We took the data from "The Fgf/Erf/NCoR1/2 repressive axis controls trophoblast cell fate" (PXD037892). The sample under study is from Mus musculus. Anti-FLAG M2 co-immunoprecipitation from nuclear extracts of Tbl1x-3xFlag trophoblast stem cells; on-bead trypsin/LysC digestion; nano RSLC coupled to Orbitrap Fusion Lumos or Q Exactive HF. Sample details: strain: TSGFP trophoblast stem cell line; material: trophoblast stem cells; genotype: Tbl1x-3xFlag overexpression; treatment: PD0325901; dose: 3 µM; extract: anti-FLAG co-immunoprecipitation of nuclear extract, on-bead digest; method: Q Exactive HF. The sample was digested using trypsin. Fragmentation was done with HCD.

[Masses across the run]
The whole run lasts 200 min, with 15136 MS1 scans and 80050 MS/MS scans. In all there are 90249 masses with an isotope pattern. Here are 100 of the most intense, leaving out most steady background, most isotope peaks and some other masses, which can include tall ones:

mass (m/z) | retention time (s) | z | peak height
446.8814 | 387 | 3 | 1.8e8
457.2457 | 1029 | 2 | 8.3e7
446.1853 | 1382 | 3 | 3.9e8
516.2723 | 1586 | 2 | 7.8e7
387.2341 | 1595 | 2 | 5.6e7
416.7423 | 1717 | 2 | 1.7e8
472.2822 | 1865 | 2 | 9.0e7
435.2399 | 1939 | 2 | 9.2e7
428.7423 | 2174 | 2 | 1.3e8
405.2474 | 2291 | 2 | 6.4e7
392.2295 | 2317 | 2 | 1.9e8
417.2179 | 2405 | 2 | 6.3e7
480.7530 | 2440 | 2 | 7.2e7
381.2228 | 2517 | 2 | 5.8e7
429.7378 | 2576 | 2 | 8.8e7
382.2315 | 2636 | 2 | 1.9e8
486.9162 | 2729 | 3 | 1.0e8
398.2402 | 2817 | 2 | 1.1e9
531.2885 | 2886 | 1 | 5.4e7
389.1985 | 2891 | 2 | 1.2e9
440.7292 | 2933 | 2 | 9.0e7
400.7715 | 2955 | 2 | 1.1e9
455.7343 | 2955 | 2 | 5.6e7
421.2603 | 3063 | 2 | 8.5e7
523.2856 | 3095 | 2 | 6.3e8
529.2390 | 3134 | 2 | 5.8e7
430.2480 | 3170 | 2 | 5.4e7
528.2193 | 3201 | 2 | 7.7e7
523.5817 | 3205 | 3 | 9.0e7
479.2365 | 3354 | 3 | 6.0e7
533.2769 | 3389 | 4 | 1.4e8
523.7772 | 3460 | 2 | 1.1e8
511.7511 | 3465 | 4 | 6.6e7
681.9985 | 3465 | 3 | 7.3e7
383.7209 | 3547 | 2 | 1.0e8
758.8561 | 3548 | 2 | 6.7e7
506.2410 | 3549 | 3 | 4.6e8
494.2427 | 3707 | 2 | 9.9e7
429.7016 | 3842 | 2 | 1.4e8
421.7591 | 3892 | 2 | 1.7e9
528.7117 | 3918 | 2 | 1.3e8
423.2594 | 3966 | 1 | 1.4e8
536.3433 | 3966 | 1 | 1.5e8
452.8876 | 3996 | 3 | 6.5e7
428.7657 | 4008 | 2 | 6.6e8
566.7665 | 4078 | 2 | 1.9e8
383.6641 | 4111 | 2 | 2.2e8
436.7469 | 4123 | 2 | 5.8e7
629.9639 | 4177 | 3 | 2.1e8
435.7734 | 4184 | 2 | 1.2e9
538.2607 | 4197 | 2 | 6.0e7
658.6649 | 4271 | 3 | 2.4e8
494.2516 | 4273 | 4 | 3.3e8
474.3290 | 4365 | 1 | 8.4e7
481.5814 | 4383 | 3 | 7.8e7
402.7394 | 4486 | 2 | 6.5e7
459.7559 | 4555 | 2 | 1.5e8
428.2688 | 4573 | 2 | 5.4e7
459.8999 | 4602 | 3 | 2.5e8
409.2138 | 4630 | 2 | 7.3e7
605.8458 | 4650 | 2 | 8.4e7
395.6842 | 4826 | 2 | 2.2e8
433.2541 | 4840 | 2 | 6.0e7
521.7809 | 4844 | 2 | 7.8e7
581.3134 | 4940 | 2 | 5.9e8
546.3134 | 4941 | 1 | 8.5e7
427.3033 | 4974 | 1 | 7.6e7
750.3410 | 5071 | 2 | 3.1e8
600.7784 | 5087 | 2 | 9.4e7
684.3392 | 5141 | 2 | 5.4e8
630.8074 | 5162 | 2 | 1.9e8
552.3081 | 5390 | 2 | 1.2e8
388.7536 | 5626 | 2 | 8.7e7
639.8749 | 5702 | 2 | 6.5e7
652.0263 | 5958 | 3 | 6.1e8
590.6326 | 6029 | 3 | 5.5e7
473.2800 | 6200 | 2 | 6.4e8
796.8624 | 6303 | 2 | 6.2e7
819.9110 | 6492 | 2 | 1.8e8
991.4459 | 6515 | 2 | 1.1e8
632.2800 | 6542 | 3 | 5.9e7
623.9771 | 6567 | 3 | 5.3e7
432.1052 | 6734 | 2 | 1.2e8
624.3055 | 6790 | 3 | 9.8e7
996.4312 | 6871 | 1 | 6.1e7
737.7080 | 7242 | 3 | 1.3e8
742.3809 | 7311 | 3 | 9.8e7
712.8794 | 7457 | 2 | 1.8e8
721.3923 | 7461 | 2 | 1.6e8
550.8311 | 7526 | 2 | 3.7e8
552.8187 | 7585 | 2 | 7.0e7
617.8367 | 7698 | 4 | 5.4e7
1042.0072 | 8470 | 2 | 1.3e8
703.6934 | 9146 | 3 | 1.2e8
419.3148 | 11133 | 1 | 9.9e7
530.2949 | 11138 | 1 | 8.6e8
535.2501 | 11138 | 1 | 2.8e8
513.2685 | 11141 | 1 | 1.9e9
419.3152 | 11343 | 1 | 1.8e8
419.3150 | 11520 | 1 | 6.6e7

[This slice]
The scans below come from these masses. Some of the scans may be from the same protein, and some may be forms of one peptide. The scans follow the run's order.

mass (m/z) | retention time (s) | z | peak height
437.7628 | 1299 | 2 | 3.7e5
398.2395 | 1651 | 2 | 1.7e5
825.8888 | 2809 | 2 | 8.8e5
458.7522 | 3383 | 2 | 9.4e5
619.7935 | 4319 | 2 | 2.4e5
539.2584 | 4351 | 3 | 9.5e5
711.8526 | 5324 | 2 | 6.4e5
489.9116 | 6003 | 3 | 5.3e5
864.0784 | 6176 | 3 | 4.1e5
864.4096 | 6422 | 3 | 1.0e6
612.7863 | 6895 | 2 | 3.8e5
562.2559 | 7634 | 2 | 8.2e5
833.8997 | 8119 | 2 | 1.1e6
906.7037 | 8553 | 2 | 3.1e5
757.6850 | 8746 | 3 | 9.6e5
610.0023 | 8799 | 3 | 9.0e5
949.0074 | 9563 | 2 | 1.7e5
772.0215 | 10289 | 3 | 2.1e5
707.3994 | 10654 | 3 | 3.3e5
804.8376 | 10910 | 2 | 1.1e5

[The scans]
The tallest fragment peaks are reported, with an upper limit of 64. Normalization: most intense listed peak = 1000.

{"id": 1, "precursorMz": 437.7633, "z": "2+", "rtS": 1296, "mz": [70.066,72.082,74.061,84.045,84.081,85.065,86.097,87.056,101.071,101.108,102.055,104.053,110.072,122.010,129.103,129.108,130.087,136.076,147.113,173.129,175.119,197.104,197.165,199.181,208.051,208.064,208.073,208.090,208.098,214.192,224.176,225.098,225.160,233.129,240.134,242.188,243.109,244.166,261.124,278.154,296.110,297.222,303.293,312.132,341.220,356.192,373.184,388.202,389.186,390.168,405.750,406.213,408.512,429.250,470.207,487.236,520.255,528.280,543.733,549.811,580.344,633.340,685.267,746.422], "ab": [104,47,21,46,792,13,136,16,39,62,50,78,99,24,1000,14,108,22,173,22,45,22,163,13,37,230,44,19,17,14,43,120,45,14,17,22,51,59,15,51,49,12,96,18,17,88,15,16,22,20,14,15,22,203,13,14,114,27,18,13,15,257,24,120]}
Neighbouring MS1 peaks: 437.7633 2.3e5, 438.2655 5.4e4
First choice: KIINQMK, 0.99
What each peak is: 147.113 y1, 278.154 y2, 406.213 y3, 520.255 y4, 633.340 y5, 746.422 y6, 242.188 b2, 129.103 y1-H2O, 130.087 y1-NH3, 261.124 y2-NH3, 388.202 y3-H2O, 389.186 y3-NH3, 224.176 b2-H2O, 225.160 b2-NH3, 580.344 b5-NH3, 101.108 a1, 214.192 a2, 429.250 p-NH3^2+, 341.220 int IIN, 356.192 int INQ, 487.236 int INQM, 84.045 imm. Q-NH3, 84.081 imm. K-NH3, 86.097 imm. L/I, 87.056 imm. N, 101.071 imm. Q, 104.053 imm. M

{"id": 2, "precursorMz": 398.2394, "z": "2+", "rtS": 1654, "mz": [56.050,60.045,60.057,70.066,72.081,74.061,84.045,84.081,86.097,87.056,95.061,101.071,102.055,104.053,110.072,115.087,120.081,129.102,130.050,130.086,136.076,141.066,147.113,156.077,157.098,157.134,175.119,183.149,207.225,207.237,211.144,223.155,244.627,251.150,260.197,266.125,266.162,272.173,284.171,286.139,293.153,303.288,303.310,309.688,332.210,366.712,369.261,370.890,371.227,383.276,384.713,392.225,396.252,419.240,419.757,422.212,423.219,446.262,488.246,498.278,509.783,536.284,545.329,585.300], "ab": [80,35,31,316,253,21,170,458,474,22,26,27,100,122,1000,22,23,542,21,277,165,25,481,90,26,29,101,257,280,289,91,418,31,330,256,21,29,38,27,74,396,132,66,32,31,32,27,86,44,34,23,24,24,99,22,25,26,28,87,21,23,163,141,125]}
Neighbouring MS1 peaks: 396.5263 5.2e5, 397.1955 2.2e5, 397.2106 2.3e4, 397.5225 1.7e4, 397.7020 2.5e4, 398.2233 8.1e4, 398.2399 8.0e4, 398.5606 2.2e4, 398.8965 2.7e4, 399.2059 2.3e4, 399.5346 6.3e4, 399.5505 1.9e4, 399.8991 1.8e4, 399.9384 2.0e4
First choice: HIVGEIK, 0.85
What each peak is: 147.113 y1, 260.197 y2, 446.262 y4, 545.329 y5, 251.150 b2, 536.284 b5, 129.102 y1-H2O, 130.086 y1-NH3, 371.227 y3-H2O, 332.210 b3-H2O, 223.155 a2, 157.098 int VG, 286.139 int VGE, 72.081 imm. V, 84.045 imm. E-H2O, 84.081 imm. K-NH3, 86.097 imm. L/I, 102.055 imm. E, 110.072 imm. H

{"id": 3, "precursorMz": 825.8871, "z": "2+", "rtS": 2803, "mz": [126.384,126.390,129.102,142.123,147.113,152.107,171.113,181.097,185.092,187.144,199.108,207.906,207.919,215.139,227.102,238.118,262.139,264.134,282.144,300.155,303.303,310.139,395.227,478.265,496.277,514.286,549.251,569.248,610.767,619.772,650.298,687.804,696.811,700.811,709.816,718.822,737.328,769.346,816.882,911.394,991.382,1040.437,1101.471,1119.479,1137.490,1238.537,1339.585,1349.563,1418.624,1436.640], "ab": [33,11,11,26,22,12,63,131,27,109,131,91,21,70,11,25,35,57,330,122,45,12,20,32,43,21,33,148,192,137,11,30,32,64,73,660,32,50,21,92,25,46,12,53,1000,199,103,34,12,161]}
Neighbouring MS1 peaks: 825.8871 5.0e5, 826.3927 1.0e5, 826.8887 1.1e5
First choice: LTPTTPESSSTGTEDK, 0.99
What each peak is: 147.113 y1, 262.139 y2, 549.251 y5, 650.298 y6, 737.328 y7, 911.394 y9, 1040.437 y10, 1137.490 y11, 569.248 y11^2+, 1238.537 y12, 619.772 y12^2+, 1339.585 y13, 1436.640 y14, 718.822 y14^2+, 769.346 y15^2+, 215.139 b2, 514.286 b5, 129.102 y1-H2O, 1119.479 y11-H2O, 610.767 y12-H2O^2+, 1418.624 y14-H2O, 709.816 y14-H2O^2+, 395.227 b4-H2O, 496.277 b5-H2O, 187.144 a2, 816.882 p-H2O^2+, 171.113 int TP-CO, 181.097 int TP-H2O, 199.108 int TP, 227.102 int PE, 282.144 int TPT-H2O, 300.155 int TPT

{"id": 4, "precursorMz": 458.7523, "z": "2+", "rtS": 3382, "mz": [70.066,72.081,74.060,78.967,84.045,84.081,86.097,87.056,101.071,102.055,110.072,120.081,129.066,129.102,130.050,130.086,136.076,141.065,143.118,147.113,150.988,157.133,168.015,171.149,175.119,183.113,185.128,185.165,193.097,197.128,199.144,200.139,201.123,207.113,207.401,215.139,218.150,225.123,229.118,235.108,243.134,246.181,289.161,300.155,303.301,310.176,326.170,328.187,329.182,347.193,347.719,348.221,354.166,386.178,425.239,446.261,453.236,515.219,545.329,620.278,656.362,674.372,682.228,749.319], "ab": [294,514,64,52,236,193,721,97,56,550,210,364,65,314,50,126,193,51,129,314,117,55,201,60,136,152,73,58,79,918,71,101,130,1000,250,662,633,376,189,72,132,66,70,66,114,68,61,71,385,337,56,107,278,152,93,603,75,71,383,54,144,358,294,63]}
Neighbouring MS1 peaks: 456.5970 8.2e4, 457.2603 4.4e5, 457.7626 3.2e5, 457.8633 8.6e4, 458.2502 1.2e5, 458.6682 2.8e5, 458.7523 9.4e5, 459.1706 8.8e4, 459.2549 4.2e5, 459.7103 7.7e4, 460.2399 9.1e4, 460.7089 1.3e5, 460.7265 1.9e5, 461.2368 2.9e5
First choice: ELEEVAVK, 0.85 or ELEVEAVK, 0.05
These differ by one swap of neighbours.
What each peak is, taking the likeliest candidate: 147.113 y1, 246.181 y2, 545.329 y5, 674.372 y6, 243.134 b2, 129.102 y1-H2O, 130.086 y1-NH3, 656.362 y6-H2O, 225.123 b2-H2O, 354.166 b3-H2O, 102.055 a1, 215.139 a2, 300.155 int EVA, 72.081 imm. V, 84.045 imm. E-H2O, 84.081 imm. K-NH3, 86.097 imm. L/I

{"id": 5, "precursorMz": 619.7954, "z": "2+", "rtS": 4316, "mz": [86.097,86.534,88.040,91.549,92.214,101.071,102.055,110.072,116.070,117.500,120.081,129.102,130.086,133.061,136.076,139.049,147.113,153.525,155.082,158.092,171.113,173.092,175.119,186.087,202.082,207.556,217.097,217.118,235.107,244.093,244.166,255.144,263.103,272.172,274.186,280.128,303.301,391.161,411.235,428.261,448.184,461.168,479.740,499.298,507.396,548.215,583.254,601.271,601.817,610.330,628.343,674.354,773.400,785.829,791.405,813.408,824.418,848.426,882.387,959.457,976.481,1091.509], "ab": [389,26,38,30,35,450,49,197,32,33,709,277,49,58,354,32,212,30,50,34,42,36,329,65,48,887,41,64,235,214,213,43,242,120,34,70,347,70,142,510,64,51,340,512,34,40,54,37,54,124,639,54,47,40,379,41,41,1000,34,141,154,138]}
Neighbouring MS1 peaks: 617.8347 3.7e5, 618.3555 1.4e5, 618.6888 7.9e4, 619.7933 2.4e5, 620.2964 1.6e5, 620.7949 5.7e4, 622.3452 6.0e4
First choice: FDQGYEAPGVR, 0.99
What each peak is: 175.119 y1, 274.186 y2, 428.261 y4, 499.298 y5, 628.343 y6, 791.405 y7, 848.426 y8, 976.481 y9, 1091.509 y10, 263.103 b2, 391.161 b3, 448.184 b4, 158.092 y1-NH3, 411.235 y4-NH3, 610.330 y6-H2O, 773.400 y7-H2O, 959.457 y9-NH3, 479.740 y9-H2O^2+, 235.107 a2, 155.082 int PG, 186.087 int QG, 244.093 int DQ, 88.040 imm. D, 101.071 imm. Q, 102.055 imm. E, 120.081 imm. F, 136.076 imm. Y

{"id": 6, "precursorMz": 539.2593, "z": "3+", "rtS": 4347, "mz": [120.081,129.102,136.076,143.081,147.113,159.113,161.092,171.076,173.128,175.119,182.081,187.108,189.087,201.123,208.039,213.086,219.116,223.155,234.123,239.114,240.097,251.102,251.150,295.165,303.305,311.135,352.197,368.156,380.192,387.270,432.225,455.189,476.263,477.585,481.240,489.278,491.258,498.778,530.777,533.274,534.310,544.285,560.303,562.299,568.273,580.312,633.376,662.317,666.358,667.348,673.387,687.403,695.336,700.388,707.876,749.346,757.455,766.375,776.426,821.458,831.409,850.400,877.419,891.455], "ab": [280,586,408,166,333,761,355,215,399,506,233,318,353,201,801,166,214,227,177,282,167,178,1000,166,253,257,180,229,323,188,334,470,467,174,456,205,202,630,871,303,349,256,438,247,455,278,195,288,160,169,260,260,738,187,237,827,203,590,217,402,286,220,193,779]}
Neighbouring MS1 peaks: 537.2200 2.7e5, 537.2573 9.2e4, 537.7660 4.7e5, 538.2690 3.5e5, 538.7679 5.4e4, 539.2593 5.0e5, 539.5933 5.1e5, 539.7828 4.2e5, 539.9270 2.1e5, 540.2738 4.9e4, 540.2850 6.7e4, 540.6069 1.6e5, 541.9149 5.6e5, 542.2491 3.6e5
First choice: LHETVDATSETHIY, 0.99
What each peak is: 182.081 y1, 295.165 y2, 432.225 y3, 533.274 y4, 662.317 y5, 749.346 y6, 850.400 y7, 568.273 y10^2+, 251.150 b2, 380.192 b3, 481.240 b4, 580.312 b5, 695.336 b6, 766.375 b7, 562.299 b5-H2O, 223.155 a2, 352.197 a3, 368.156 int HET, 455.189 int SETH, 136.076 imm. Y

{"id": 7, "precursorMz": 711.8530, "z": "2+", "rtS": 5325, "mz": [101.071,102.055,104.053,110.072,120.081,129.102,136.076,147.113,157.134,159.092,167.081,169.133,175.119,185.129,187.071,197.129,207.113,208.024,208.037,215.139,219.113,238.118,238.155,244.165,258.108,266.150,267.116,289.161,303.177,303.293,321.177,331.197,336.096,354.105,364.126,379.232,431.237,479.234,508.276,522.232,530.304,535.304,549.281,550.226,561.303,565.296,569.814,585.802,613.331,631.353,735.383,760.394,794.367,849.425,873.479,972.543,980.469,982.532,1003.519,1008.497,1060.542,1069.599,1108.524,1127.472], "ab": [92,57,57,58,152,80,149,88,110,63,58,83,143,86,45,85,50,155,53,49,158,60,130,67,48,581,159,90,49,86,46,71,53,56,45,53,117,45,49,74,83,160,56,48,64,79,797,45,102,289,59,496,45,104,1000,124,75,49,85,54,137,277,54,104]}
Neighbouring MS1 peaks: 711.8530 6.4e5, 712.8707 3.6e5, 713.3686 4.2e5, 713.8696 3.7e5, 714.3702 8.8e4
First choice: FSQGPNNISFSPK, 0.90
What each peak is: 147.113 y1, 244.165 y2, 331.197 y3, 565.296 y5, 1003.519 y9, 1060.542 y10, 129.102 y1-H2O, 585.802 y11-H2O^2+, 207.113 a2, 101.071 imm. Q, 120.081 imm. F

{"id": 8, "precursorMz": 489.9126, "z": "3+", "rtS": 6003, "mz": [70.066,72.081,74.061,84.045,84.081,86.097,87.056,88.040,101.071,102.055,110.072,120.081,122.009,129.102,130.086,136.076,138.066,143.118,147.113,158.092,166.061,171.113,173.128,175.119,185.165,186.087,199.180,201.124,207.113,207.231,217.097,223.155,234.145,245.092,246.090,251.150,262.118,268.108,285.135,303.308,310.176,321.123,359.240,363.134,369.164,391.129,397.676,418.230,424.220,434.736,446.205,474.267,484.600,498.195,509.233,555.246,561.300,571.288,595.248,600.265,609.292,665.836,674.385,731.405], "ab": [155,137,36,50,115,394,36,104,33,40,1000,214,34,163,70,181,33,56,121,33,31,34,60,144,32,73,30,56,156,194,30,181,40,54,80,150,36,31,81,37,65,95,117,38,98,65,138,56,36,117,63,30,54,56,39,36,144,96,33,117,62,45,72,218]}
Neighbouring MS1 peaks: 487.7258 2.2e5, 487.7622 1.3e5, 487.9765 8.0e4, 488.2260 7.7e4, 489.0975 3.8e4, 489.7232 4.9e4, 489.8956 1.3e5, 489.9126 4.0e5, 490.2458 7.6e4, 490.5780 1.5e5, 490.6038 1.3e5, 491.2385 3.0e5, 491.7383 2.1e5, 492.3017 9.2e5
First choice: HLSLC[Methylthio]HGLSDLAR, 0.99
What each peak is: 175.119 y1, 359.240 y3, 474.267 y4, 561.300 y5, 674.385 y6, 731.405 y7, 434.736 y8^2+, 509.233 y9^2+, 609.292 y11^2+, 665.836 y12^2+, 251.150 b2, 600.265 b5, 369.164 b6^2+, 397.676 b7^2+, 555.246 b10^2+, 158.092 y1-NH3, 223.155 a2, 143.118 int GL-CO, 171.113 int GL, 173.128 int LS-CO, 201.124 int LS, 86.097 imm. L/I, 88.040 imm. D, 110.072 imm. H

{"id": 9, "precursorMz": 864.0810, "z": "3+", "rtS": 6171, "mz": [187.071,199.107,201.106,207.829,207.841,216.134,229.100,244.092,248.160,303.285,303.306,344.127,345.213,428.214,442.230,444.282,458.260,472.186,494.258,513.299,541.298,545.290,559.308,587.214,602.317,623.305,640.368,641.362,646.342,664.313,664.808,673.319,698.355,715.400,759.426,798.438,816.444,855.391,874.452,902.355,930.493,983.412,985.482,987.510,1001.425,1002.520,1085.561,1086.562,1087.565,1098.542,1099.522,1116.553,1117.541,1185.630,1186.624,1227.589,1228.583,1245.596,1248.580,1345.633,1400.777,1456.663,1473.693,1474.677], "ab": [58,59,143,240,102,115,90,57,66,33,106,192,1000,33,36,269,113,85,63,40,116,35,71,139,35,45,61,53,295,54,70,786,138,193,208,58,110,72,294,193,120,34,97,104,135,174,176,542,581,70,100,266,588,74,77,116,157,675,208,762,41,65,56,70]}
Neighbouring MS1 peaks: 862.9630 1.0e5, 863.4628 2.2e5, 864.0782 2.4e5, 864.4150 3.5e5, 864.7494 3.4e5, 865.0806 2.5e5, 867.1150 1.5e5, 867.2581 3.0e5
First choice: SKLESGLTNGEEPMDQDLSDVPTK, 0.99
What each peak is: 248.160 y2, 345.213 y3, 444.282 y4, 559.308 y5, 646.342 y6, 759.426 y7, 874.452 y8, 1002.520 y9, 1117.541 y10, 1248.580 y11, 1345.633 y12, 673.319 y12^2+, 1474.677 y13, 216.134 b2, 458.260 b4, 545.290 b5, 602.317 b6, 715.400 b7, 816.444 b8, 930.493 b9, 987.510 b10, 494.258 b10^2+, 1116.553 b11, 1245.596 b12, 623.305 b12^2+, 1473.693 b14, 541.298 y5-H2O, 985.482 y9-NH3, 664.313 y12-H2O^2+, 664.808 y12-NH3^2+, 199.107 b2-NH3, 798.438 b8-H2O, 1098.542 b11-H2O, 1099.522 b11-NH3, 1227.589 b12-H2O, 1228.583 b12-NH3, 1456.663 b14-NH3, 187.071 int GE, 201.106 int PM-CO, 229.100 int PM, 244.092 int DQ, 344.127 int PMD, 472.186 int PMDQ, 587.214 int PMDQD

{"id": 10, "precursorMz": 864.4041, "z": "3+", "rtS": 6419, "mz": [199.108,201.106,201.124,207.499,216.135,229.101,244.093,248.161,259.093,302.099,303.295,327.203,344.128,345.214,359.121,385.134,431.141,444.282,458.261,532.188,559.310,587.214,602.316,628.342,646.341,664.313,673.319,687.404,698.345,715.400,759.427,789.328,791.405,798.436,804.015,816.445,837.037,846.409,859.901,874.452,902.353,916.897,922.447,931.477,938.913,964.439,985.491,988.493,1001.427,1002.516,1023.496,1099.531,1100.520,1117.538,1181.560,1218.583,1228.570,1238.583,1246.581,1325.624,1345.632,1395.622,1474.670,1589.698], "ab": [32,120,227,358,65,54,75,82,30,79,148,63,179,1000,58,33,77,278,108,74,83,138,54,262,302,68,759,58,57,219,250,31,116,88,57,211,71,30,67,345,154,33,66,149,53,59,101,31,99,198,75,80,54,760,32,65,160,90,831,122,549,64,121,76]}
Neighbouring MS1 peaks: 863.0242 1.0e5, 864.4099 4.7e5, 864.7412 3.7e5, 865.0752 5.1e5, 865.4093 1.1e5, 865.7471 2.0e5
Compared with scan 9, this peptide measures about 0.97 Da heavier. Recurring here: scan 9's y4, y5, y6, y7, y8, y9, y12 and y12^2+. Shifted by that mass: scan 9's b9 to 931.477, b10 to 988.493, b11 to 1117.538, b12 to 1246.581, b14 to 1474.670.
First choice: SKLESGLTN[Deamidated]GEEPMDQDLSDVPTK, 0.99
What each peak is: 248.161 y2, 345.214 y3, 444.282 y4, 559.310 y5, 646.341 y6, 759.427 y7, 874.452 y8, 1002.516 y9, 1345.632 y12, 673.319 y12^2+, 938.913 y17^2+, 216.135 b2, 458.261 b4, 602.316 b6, 715.400 b7, 816.445 b8, 931.477 b9, 988.493 b10, 1117.538 b11, 1246.581 b12, 1474.670 b14, 1589.698 b15, 916.897 b17^2+, 327.203 y3-H2O, 985.491 y9-NH3, 664.313 y12-H2O^2+, 199.108 b2-NH3, 798.436 b8-H2O, 1099.531 b11-H2O, 1100.520 b11-NH3, 1228.570 b12-H2O, 1325.624 b13-H2O, 964.439 b18-H2O^2+, 687.404 a7, 1218.583 a12, 201.106 int PM-CO, 201.124 int LS, 229.101 int PM, 244.093 int DQ, 259.093 int EE, 302.099 int N[Deamidated]GE, 344.128 int PMD, 359.121 int DQD, 431.141 int N[Deamidated]GEE, 587.214 int PMDQD

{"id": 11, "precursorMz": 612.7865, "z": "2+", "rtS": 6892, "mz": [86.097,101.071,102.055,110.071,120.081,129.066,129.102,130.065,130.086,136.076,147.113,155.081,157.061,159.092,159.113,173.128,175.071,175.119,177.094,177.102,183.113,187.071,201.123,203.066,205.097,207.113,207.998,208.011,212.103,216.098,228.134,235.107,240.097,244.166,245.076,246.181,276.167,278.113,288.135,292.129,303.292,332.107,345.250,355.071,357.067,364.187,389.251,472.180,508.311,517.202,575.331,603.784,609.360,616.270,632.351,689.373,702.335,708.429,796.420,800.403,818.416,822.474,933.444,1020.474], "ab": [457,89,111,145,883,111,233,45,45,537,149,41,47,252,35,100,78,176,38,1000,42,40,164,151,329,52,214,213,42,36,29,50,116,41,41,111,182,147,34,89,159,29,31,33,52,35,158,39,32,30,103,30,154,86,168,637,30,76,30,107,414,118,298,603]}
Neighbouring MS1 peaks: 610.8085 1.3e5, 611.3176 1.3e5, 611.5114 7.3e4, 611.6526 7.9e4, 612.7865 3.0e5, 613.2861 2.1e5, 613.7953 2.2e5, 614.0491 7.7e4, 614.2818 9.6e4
First choice: GFSDEGGWLTR, 0.99
What each peak is: 175.119 y1, 276.167 y2, 389.251 y3, 575.331 y4, 632.351 y5, 689.373 y6, 818.416 y7, 933.444 y8, 1020.474 y9, 205.097 b2, 292.129 b3, 800.403 y7-H2O, 177.102 a2, 603.784 p-H2O^2+, 175.071 int SD-CO, 187.071 int EG, 203.066 int SD, 207.113 int FS-CO, 235.107 int FS, 245.076 int DE, 332.107 int SDE, 86.097 imm. L/I, 102.055 imm. E, 120.081 imm. F, 159.092 imm. W

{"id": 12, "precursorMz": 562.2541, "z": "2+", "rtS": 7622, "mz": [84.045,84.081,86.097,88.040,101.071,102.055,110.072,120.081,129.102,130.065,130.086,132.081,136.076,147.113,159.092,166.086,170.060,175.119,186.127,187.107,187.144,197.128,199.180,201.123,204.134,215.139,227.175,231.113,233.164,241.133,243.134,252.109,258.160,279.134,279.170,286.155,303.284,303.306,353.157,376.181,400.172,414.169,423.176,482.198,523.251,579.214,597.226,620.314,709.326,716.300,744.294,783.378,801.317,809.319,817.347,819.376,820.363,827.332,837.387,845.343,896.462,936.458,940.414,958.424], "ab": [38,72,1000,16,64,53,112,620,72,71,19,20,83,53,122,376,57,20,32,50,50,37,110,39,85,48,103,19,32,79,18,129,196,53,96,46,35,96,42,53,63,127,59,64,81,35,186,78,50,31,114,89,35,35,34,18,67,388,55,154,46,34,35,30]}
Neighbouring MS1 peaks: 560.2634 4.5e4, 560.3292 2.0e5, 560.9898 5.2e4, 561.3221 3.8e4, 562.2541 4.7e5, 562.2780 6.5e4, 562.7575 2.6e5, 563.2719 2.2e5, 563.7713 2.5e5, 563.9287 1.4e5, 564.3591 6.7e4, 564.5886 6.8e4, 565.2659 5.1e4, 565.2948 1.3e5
First choice: HNTEDFTLF, 0.99
What each peak is: 166.086 y1, 279.170 y2, 252.109 b2, 353.157 b3, 482.198 b4, 597.226 b5, 744.294 b6, 845.343 b7, 423.176 b7^2+, 958.424 b8, 579.214 b5-H2O, 827.332 b7-H2O, 414.169 b7-H2O^2+, 940.414 b8-H2O, 716.300 a6, 817.347 a7, 187.144 int TL-CO, 197.128 int TL-H2O, 215.139 int TL, 84.045 imm. E-H2O, 86.097 imm. L/I, 88.040 imm. D, 102.055 imm. E, 110.072 imm. H, 120.081 imm. F

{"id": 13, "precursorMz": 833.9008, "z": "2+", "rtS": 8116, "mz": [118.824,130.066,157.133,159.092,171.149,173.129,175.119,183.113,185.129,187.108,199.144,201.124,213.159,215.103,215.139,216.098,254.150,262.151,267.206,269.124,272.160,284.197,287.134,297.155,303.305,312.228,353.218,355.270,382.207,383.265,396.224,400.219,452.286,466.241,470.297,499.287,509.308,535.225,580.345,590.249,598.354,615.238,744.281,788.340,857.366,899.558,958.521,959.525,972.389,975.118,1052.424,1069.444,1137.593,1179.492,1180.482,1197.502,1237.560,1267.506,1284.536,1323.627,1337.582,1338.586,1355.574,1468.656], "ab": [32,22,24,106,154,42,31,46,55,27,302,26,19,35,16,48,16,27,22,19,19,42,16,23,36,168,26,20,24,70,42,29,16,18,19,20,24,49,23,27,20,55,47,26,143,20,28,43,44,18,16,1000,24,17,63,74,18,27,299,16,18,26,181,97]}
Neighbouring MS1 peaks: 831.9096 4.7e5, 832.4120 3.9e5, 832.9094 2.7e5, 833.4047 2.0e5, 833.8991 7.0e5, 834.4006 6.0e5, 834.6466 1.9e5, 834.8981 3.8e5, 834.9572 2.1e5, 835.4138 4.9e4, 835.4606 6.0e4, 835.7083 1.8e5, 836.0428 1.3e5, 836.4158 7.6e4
First choice: VVLASQPDLEC[Methylthio]GFSR, 0.99
What each peak is: 175.119 y1, 262.151 y2, 466.241 y4, 615.238 y5, 744.281 y6, 857.366 y7, 972.389 y8, 1069.444 y9, 535.225 y9^2+, 1197.502 y10, 1284.536 y11, 1355.574 y12, 1468.656 y13, 199.144 b2, 312.228 b3, 383.265 b4, 470.297 b5, 598.354 b6, 1052.424 y9-NH3, 1179.492 y10-H2O, 1180.482 y10-NH3, 590.249 y10-H2O^2+, 1267.506 y11-NH3, 452.286 b5-H2O, 580.345 b6-H2O, 171.149 a2, 355.270 a4, 157.133 int LA-CO, 185.129 int LA, 213.159 int VL, 216.098 int SQ, 254.150 int LAS-H2O, 269.124 int ASQ-H2O, 272.160 int LAS, 284.197 int VLA, 287.134 int ASQ, 400.219 int LASQ

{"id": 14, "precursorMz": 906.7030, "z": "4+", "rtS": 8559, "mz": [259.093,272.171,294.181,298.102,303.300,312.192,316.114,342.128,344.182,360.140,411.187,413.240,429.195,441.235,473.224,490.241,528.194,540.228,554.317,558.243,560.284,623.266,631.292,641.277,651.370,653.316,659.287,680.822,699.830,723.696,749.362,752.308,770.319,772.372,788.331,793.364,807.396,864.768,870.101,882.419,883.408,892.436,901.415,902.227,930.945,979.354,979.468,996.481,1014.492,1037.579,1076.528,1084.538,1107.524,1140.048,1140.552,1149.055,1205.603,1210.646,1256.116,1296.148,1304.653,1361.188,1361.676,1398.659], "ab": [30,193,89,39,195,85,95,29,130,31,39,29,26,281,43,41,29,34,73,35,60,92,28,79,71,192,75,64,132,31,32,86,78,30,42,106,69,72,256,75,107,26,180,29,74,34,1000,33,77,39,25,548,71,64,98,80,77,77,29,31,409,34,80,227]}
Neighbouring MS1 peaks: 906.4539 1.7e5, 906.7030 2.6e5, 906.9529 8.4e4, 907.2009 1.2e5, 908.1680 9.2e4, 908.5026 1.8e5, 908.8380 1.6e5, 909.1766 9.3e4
First choice: ELGEETEIIPTLEPLPPHEVPGHQSVFMNEPR at M+2, 0.99
What each peak is: 272.171 y2, 793.364 y6, 892.436 y7, 979.468 y8, 490.241 y8^2+, 1107.524 y9, 1398.659 y12, 699.830 y12^2+, 749.362 y13^2+, 882.419 y15^2+, 930.945 y16^2+, 653.316 y17^3+, 1084.538 y19^2+, 1149.055 y20^2+, 1205.603 y21^2+, 1256.116 y22^2+, 1304.653 y23^2+, 870.101 y23^3+, 1361.188 y24^2+, 429.195 b4, 558.243 b5, 659.287 b6, 788.331 b7, 901.415 b8, 1014.492 b9, 1140.048 y20-H2O^2+, 1140.552 y20-NH3^2+, 1296.148 y23-NH3^2+, 411.187 b4-H2O, 540.228 b5-H2O, 641.277 b6-H2O, 770.319 b7-H2O, 883.408 b8-H2O, 996.481 b9-H2O, 631.292 a6, 259.093 int EE, 294.181 int IPT-H2O, 298.102 int GEE-H2O, 312.192 int IPT, 316.114 int GEE, 342.128 int EET-H2O, 344.182 int TEI, 360.140 int EET, 441.235 int PTLE, 473.224 int ETEI, 560.284 int PPHEV, 651.370 int PTLEPL

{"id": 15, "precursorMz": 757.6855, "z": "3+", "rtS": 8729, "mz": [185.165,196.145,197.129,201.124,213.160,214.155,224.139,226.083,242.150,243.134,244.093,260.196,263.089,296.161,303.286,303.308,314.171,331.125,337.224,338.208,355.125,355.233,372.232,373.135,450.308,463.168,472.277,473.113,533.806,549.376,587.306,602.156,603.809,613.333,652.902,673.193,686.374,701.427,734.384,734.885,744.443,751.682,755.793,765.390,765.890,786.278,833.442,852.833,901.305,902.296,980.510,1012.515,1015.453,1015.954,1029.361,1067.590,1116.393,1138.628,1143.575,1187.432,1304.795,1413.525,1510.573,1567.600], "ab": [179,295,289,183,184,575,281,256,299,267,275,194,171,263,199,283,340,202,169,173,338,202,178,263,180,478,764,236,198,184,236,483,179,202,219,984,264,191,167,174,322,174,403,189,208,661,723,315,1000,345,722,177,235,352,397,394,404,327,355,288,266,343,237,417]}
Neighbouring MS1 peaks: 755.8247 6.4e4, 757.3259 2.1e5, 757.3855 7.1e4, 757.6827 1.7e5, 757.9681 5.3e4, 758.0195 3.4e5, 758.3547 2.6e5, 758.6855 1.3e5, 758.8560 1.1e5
First choice: QLIIVHGPPEASQDLAEC[Methylthio]C[Methylthio]R, 0.99
What each peak is: 473.113 y3, 602.156 y4, 673.193 y5, 786.278 y6, 901.305 y7, 1029.361 y8, 1116.393 y9, 1187.432 y10, 1413.525 y12, 1510.573 y13, 755.793 y13^2+, 1567.600 y14, 852.833 y15^2+, 1015.453 y18^2+, 242.150 b2, 355.233 b3, 224.139 b2-H2O, 337.224 b3-H2O, 338.208 b3-NH3, 450.308 b4-H2O, 549.376 b5-H2O, 744.443 b7-NH3, 372.232 b7-H2O^2+, 1067.590 b10-NH3, 533.806 b10-H2O^2+, 1138.628 b11-NH3, 613.333 b12-NH3^2+, 734.384 b14-H2O^2+, 214.155 a2, 751.682 p-H2O^3+, 185.165 int IV-CO, 213.160 int IV, 296.161 int LAE-H2O, 314.171 int LAE, 331.125 int SQD, 463.168 int LAEC[Methylthio], 734.885 b14-H2O^2+ isotope, 1015.954 y18^2+ isotope
Probable co-eluting peptide: ENEYFFVDPDLK, charge 2, m/z 758.35; its peaks: 244.093 b2, 260.196 y2, 373.135 b3, 472.277 y4, 587.306 y5, 686.374 y6, 833.442 y7, 980.510 y8, 1143.575 y9

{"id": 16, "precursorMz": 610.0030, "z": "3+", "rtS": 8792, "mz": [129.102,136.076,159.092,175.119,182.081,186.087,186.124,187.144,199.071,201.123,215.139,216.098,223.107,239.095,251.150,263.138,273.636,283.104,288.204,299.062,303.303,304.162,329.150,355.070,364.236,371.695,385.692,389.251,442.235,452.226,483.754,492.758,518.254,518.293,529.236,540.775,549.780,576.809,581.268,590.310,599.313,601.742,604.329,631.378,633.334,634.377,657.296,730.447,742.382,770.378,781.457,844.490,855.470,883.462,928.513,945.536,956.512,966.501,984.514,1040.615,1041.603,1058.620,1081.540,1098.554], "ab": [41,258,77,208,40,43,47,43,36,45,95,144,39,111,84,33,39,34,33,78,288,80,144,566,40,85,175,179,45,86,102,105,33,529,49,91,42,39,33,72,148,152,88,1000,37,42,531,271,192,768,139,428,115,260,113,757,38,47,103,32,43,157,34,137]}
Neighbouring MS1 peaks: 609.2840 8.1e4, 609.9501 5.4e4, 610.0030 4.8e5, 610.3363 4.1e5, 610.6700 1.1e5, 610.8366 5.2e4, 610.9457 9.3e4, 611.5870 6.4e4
First choice: QRDEQLLTNVLETLR, 0.99
What each peak is: 175.119 y1, 288.204 y2, 389.251 y3, 518.293 y4, 631.378 y5, 730.447 y6, 844.490 y7, 945.536 y8, 1058.620 y9, 529.236 b4, 657.296 b5, 329.150 b5^2+, 770.378 b6, 385.692 b6^2+, 883.462 b7, 442.235 b7^2+, 984.514 b8, 492.758 b8^2+, 1098.554 b9, 549.780 b9^2+, 599.313 b10^2+, 186.124 y3-H2O^2+, 928.513 y8-NH3, 1040.615 y9-H2O, 1041.603 y9-NH3, 966.501 b8-H2O, 483.754 b8-H2O^2+, 540.775 b9-H2O^2+, 590.310 b10-H2O^2+, 742.382 a6, 855.470 a7, 956.512 a8, 604.329 p-NH3^3+, 187.144 int LT-CO, 215.139 int LT, 216.098 int TN

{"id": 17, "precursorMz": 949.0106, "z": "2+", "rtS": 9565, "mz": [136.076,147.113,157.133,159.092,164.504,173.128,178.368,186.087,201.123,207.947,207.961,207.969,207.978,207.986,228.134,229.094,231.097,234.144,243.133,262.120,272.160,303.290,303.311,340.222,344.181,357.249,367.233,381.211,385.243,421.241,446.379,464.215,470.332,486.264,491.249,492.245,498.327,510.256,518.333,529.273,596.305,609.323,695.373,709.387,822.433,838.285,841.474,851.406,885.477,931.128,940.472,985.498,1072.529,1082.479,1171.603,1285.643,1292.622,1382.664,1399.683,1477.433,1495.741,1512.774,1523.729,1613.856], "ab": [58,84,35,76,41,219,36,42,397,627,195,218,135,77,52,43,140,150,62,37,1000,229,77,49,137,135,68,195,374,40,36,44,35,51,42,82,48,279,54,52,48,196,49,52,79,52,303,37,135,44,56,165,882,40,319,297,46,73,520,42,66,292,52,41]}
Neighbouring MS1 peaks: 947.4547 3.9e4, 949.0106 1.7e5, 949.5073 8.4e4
First choice: SLALLNNVSYNVVEFSK, 0.99
What each peak is: 147.113 y1, 234.144 y2, 381.211 y3, 510.256 y4, 609.323 y5, 822.433 y7, 985.498 y8, 1072.529 y9, 1171.603 y10, 1285.643 y11, 1399.683 y12, 1512.774 y13, 201.123 b2, 272.160 b3, 385.243 b4, 498.327 b5, 492.245 y4-H2O, 1382.664 y12-NH3, 1495.741 y13-NH3, 367.233 b4-H2O, 709.387 b7-NH3, 173.128 a2, 357.249 a4, 470.332 a5, 228.134 int LN, 229.094 int NN, 464.215 int NVSY, 136.076 imm. Y

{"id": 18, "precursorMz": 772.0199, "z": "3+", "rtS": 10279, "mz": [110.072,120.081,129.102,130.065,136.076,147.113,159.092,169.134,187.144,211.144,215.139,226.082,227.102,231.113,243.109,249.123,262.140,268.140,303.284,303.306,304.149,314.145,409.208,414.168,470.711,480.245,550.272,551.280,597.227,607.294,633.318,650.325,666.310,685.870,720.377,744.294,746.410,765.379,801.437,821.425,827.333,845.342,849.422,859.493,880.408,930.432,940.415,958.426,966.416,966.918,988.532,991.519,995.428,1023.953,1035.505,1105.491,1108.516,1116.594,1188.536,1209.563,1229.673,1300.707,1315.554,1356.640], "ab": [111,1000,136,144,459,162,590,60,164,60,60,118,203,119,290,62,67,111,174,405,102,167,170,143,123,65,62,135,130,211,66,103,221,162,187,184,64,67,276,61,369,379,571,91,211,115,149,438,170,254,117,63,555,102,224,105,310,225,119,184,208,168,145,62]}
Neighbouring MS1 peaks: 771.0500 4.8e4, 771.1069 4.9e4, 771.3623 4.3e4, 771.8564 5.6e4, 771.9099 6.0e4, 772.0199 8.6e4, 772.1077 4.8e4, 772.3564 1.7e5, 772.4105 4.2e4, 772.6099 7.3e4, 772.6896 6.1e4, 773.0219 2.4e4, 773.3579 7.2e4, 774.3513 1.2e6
Compared with scan 12, the neutral mass is about 1190.54 Da heavier. Shared peaks include that scan's b5, b6, b7 and b8. Moved by the same mass: that scan's y1 to 1356.640 (y12 here).
First choice: HNTEDFTLFTLDDVDAAFDK, 0.99
What each peak is: 147.113 y1, 262.140 y2, 409.208 y3, 480.245 y4, 551.280 y5, 666.310 y6, 765.379 y7, 880.408 y8, 995.428 y9, 1108.516 y10, 1209.563 y11, 1356.640 y12, 597.227 b5, 744.294 b6, 845.342 b7, 958.426 b8, 1105.491 b9, 129.102 y1-H2O, 827.333 b7-H2O, 414.168 b7-H2O^2+, 940.415 b8-H2O, 470.711 b8-H2O^2+, 1188.536 b10-H2O, 930.432 a8, 187.144 int TL-CO, 215.139 int TL, 231.113 int FT-H2O, 249.123 int FT, 110.072 imm. H, 120.081 imm. F

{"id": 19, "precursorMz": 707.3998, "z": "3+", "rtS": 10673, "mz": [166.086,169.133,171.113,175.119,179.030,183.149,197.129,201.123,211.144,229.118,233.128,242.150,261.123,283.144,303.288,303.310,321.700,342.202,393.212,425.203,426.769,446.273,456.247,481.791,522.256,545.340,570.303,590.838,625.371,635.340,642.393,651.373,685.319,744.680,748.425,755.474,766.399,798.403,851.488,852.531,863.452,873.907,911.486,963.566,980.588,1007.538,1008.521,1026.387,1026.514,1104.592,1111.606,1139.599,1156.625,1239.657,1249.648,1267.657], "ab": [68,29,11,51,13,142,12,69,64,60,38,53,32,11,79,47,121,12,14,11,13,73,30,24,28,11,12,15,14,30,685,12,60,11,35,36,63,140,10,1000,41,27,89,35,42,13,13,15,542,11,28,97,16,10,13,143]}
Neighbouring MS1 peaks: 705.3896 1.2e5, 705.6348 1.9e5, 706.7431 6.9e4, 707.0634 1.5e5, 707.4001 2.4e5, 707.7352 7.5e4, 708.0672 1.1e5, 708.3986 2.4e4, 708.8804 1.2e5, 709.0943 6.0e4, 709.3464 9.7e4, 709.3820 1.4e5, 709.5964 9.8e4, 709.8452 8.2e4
First choice: not identified

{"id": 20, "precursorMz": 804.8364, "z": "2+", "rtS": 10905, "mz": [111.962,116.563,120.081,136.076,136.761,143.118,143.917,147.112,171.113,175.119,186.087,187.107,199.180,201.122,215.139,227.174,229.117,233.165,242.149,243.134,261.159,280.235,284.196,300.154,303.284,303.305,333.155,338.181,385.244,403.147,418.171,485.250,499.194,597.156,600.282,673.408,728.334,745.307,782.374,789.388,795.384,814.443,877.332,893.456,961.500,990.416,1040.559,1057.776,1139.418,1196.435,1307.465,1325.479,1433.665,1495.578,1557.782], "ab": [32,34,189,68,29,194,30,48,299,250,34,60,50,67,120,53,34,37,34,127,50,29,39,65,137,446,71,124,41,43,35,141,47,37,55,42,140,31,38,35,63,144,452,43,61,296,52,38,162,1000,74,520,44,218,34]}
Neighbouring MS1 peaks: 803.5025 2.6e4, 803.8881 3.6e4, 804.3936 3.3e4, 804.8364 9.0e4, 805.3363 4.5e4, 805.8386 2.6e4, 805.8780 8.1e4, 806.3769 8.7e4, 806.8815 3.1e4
First choice: IGLEGC[Methylthio]LC[Methylthio]QDFYR, 0.99
What each peak is: 175.119 y1, 338.181 y2, 485.250 y3, 600.282 y4, 728.334 y5, 877.332 y6, 990.416 y7, 1139.418 y8, 1196.435 y9, 1325.479 y10, 1495.578 y12, 171.113 b2, 284.196 b3, 1307.465 y10-H2O, 143.118 a2, 215.139 int LE-CO, 243.134 int LE, 300.154 int GLE, 120.081 imm. F, 136.076 imm. Y

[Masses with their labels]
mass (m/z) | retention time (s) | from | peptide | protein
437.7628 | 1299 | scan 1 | KIINQMK | Cpsf2
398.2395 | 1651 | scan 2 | HIVGEIK | Parp4
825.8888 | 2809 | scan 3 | LTPTTPESSSTGTEDK | Sqstm1
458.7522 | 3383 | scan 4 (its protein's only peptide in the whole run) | ELEEVAVK | Tcp11l1 (rests on one peptide)
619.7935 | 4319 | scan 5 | FDQGYEAPGVR | Bcas2
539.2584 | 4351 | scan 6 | LHETVDATSETHIY | Cpsf2
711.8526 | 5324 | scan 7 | FSQGPNNISFSPK | Parp4
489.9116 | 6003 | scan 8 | HLSLC[Methylthio]HGLSDLAR | Cpsf2
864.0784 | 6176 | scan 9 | SKLESGLTNGEEPMDQDLSDVPTK | Cpsf2
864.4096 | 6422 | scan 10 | SKLESGLTN[Deamidated]GEEPMDQDLSDVPTK | Cpsf2
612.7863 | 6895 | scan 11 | GFSDEGGWLTR | Sqstm1
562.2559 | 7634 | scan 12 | HNTEDFTLF | Cpsf2
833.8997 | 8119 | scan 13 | VVLASQPDLEC[Methylthio]GFSR | Cpsf2
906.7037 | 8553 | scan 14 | ELGEETEIIPTLEPLPPHEVPGHQSVFMNEPR at M+2 | Cpsf2
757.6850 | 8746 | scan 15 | QLIIVHGPPEASQDLAEC[Methylthio]C[Methylthio]R | Cpsf2
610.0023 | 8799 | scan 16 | QRDEQLLTNVLETLR | Cpsf2
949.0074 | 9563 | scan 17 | SLALLNNVSYNVVEFSK | Cpsf2
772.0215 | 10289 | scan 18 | HNTEDFTLFTLDDVDAAFDK | Cpsf2
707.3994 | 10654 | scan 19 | unlabelled | -
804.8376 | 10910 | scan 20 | IGLEGC[Methylthio]LC[Methylthio]QDFYR | Cpsf2

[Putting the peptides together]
- Scans 1, 6, 8, 9, 10, 12, 13, 14, 15, 16, 17, 18 and 20: 12 peptides of Cleavage and polyadenylation specificity factor subunit 2 (Cpsf2, O35218). These scans cover residues 106-125, 214-228, 265-281, 307-319, 325-339, 498-521, 551-557, 560-579, 593-606, 689-720 and 758-770 of its 782 residues.
- Scans 2 and 7: 2 peptides of Protein mono-ADP-ribosyltransferase PARP4 (Parp4, E9PYK3). These scans cover residues 671-677 and 1673-1685 of its 1969 residues.
- Scans 3 and 11: 2 peptides of Sequestosome-1 (Sqstm1, Q64337). These scans cover residues 268-283 and 407-417 of its 442 residues.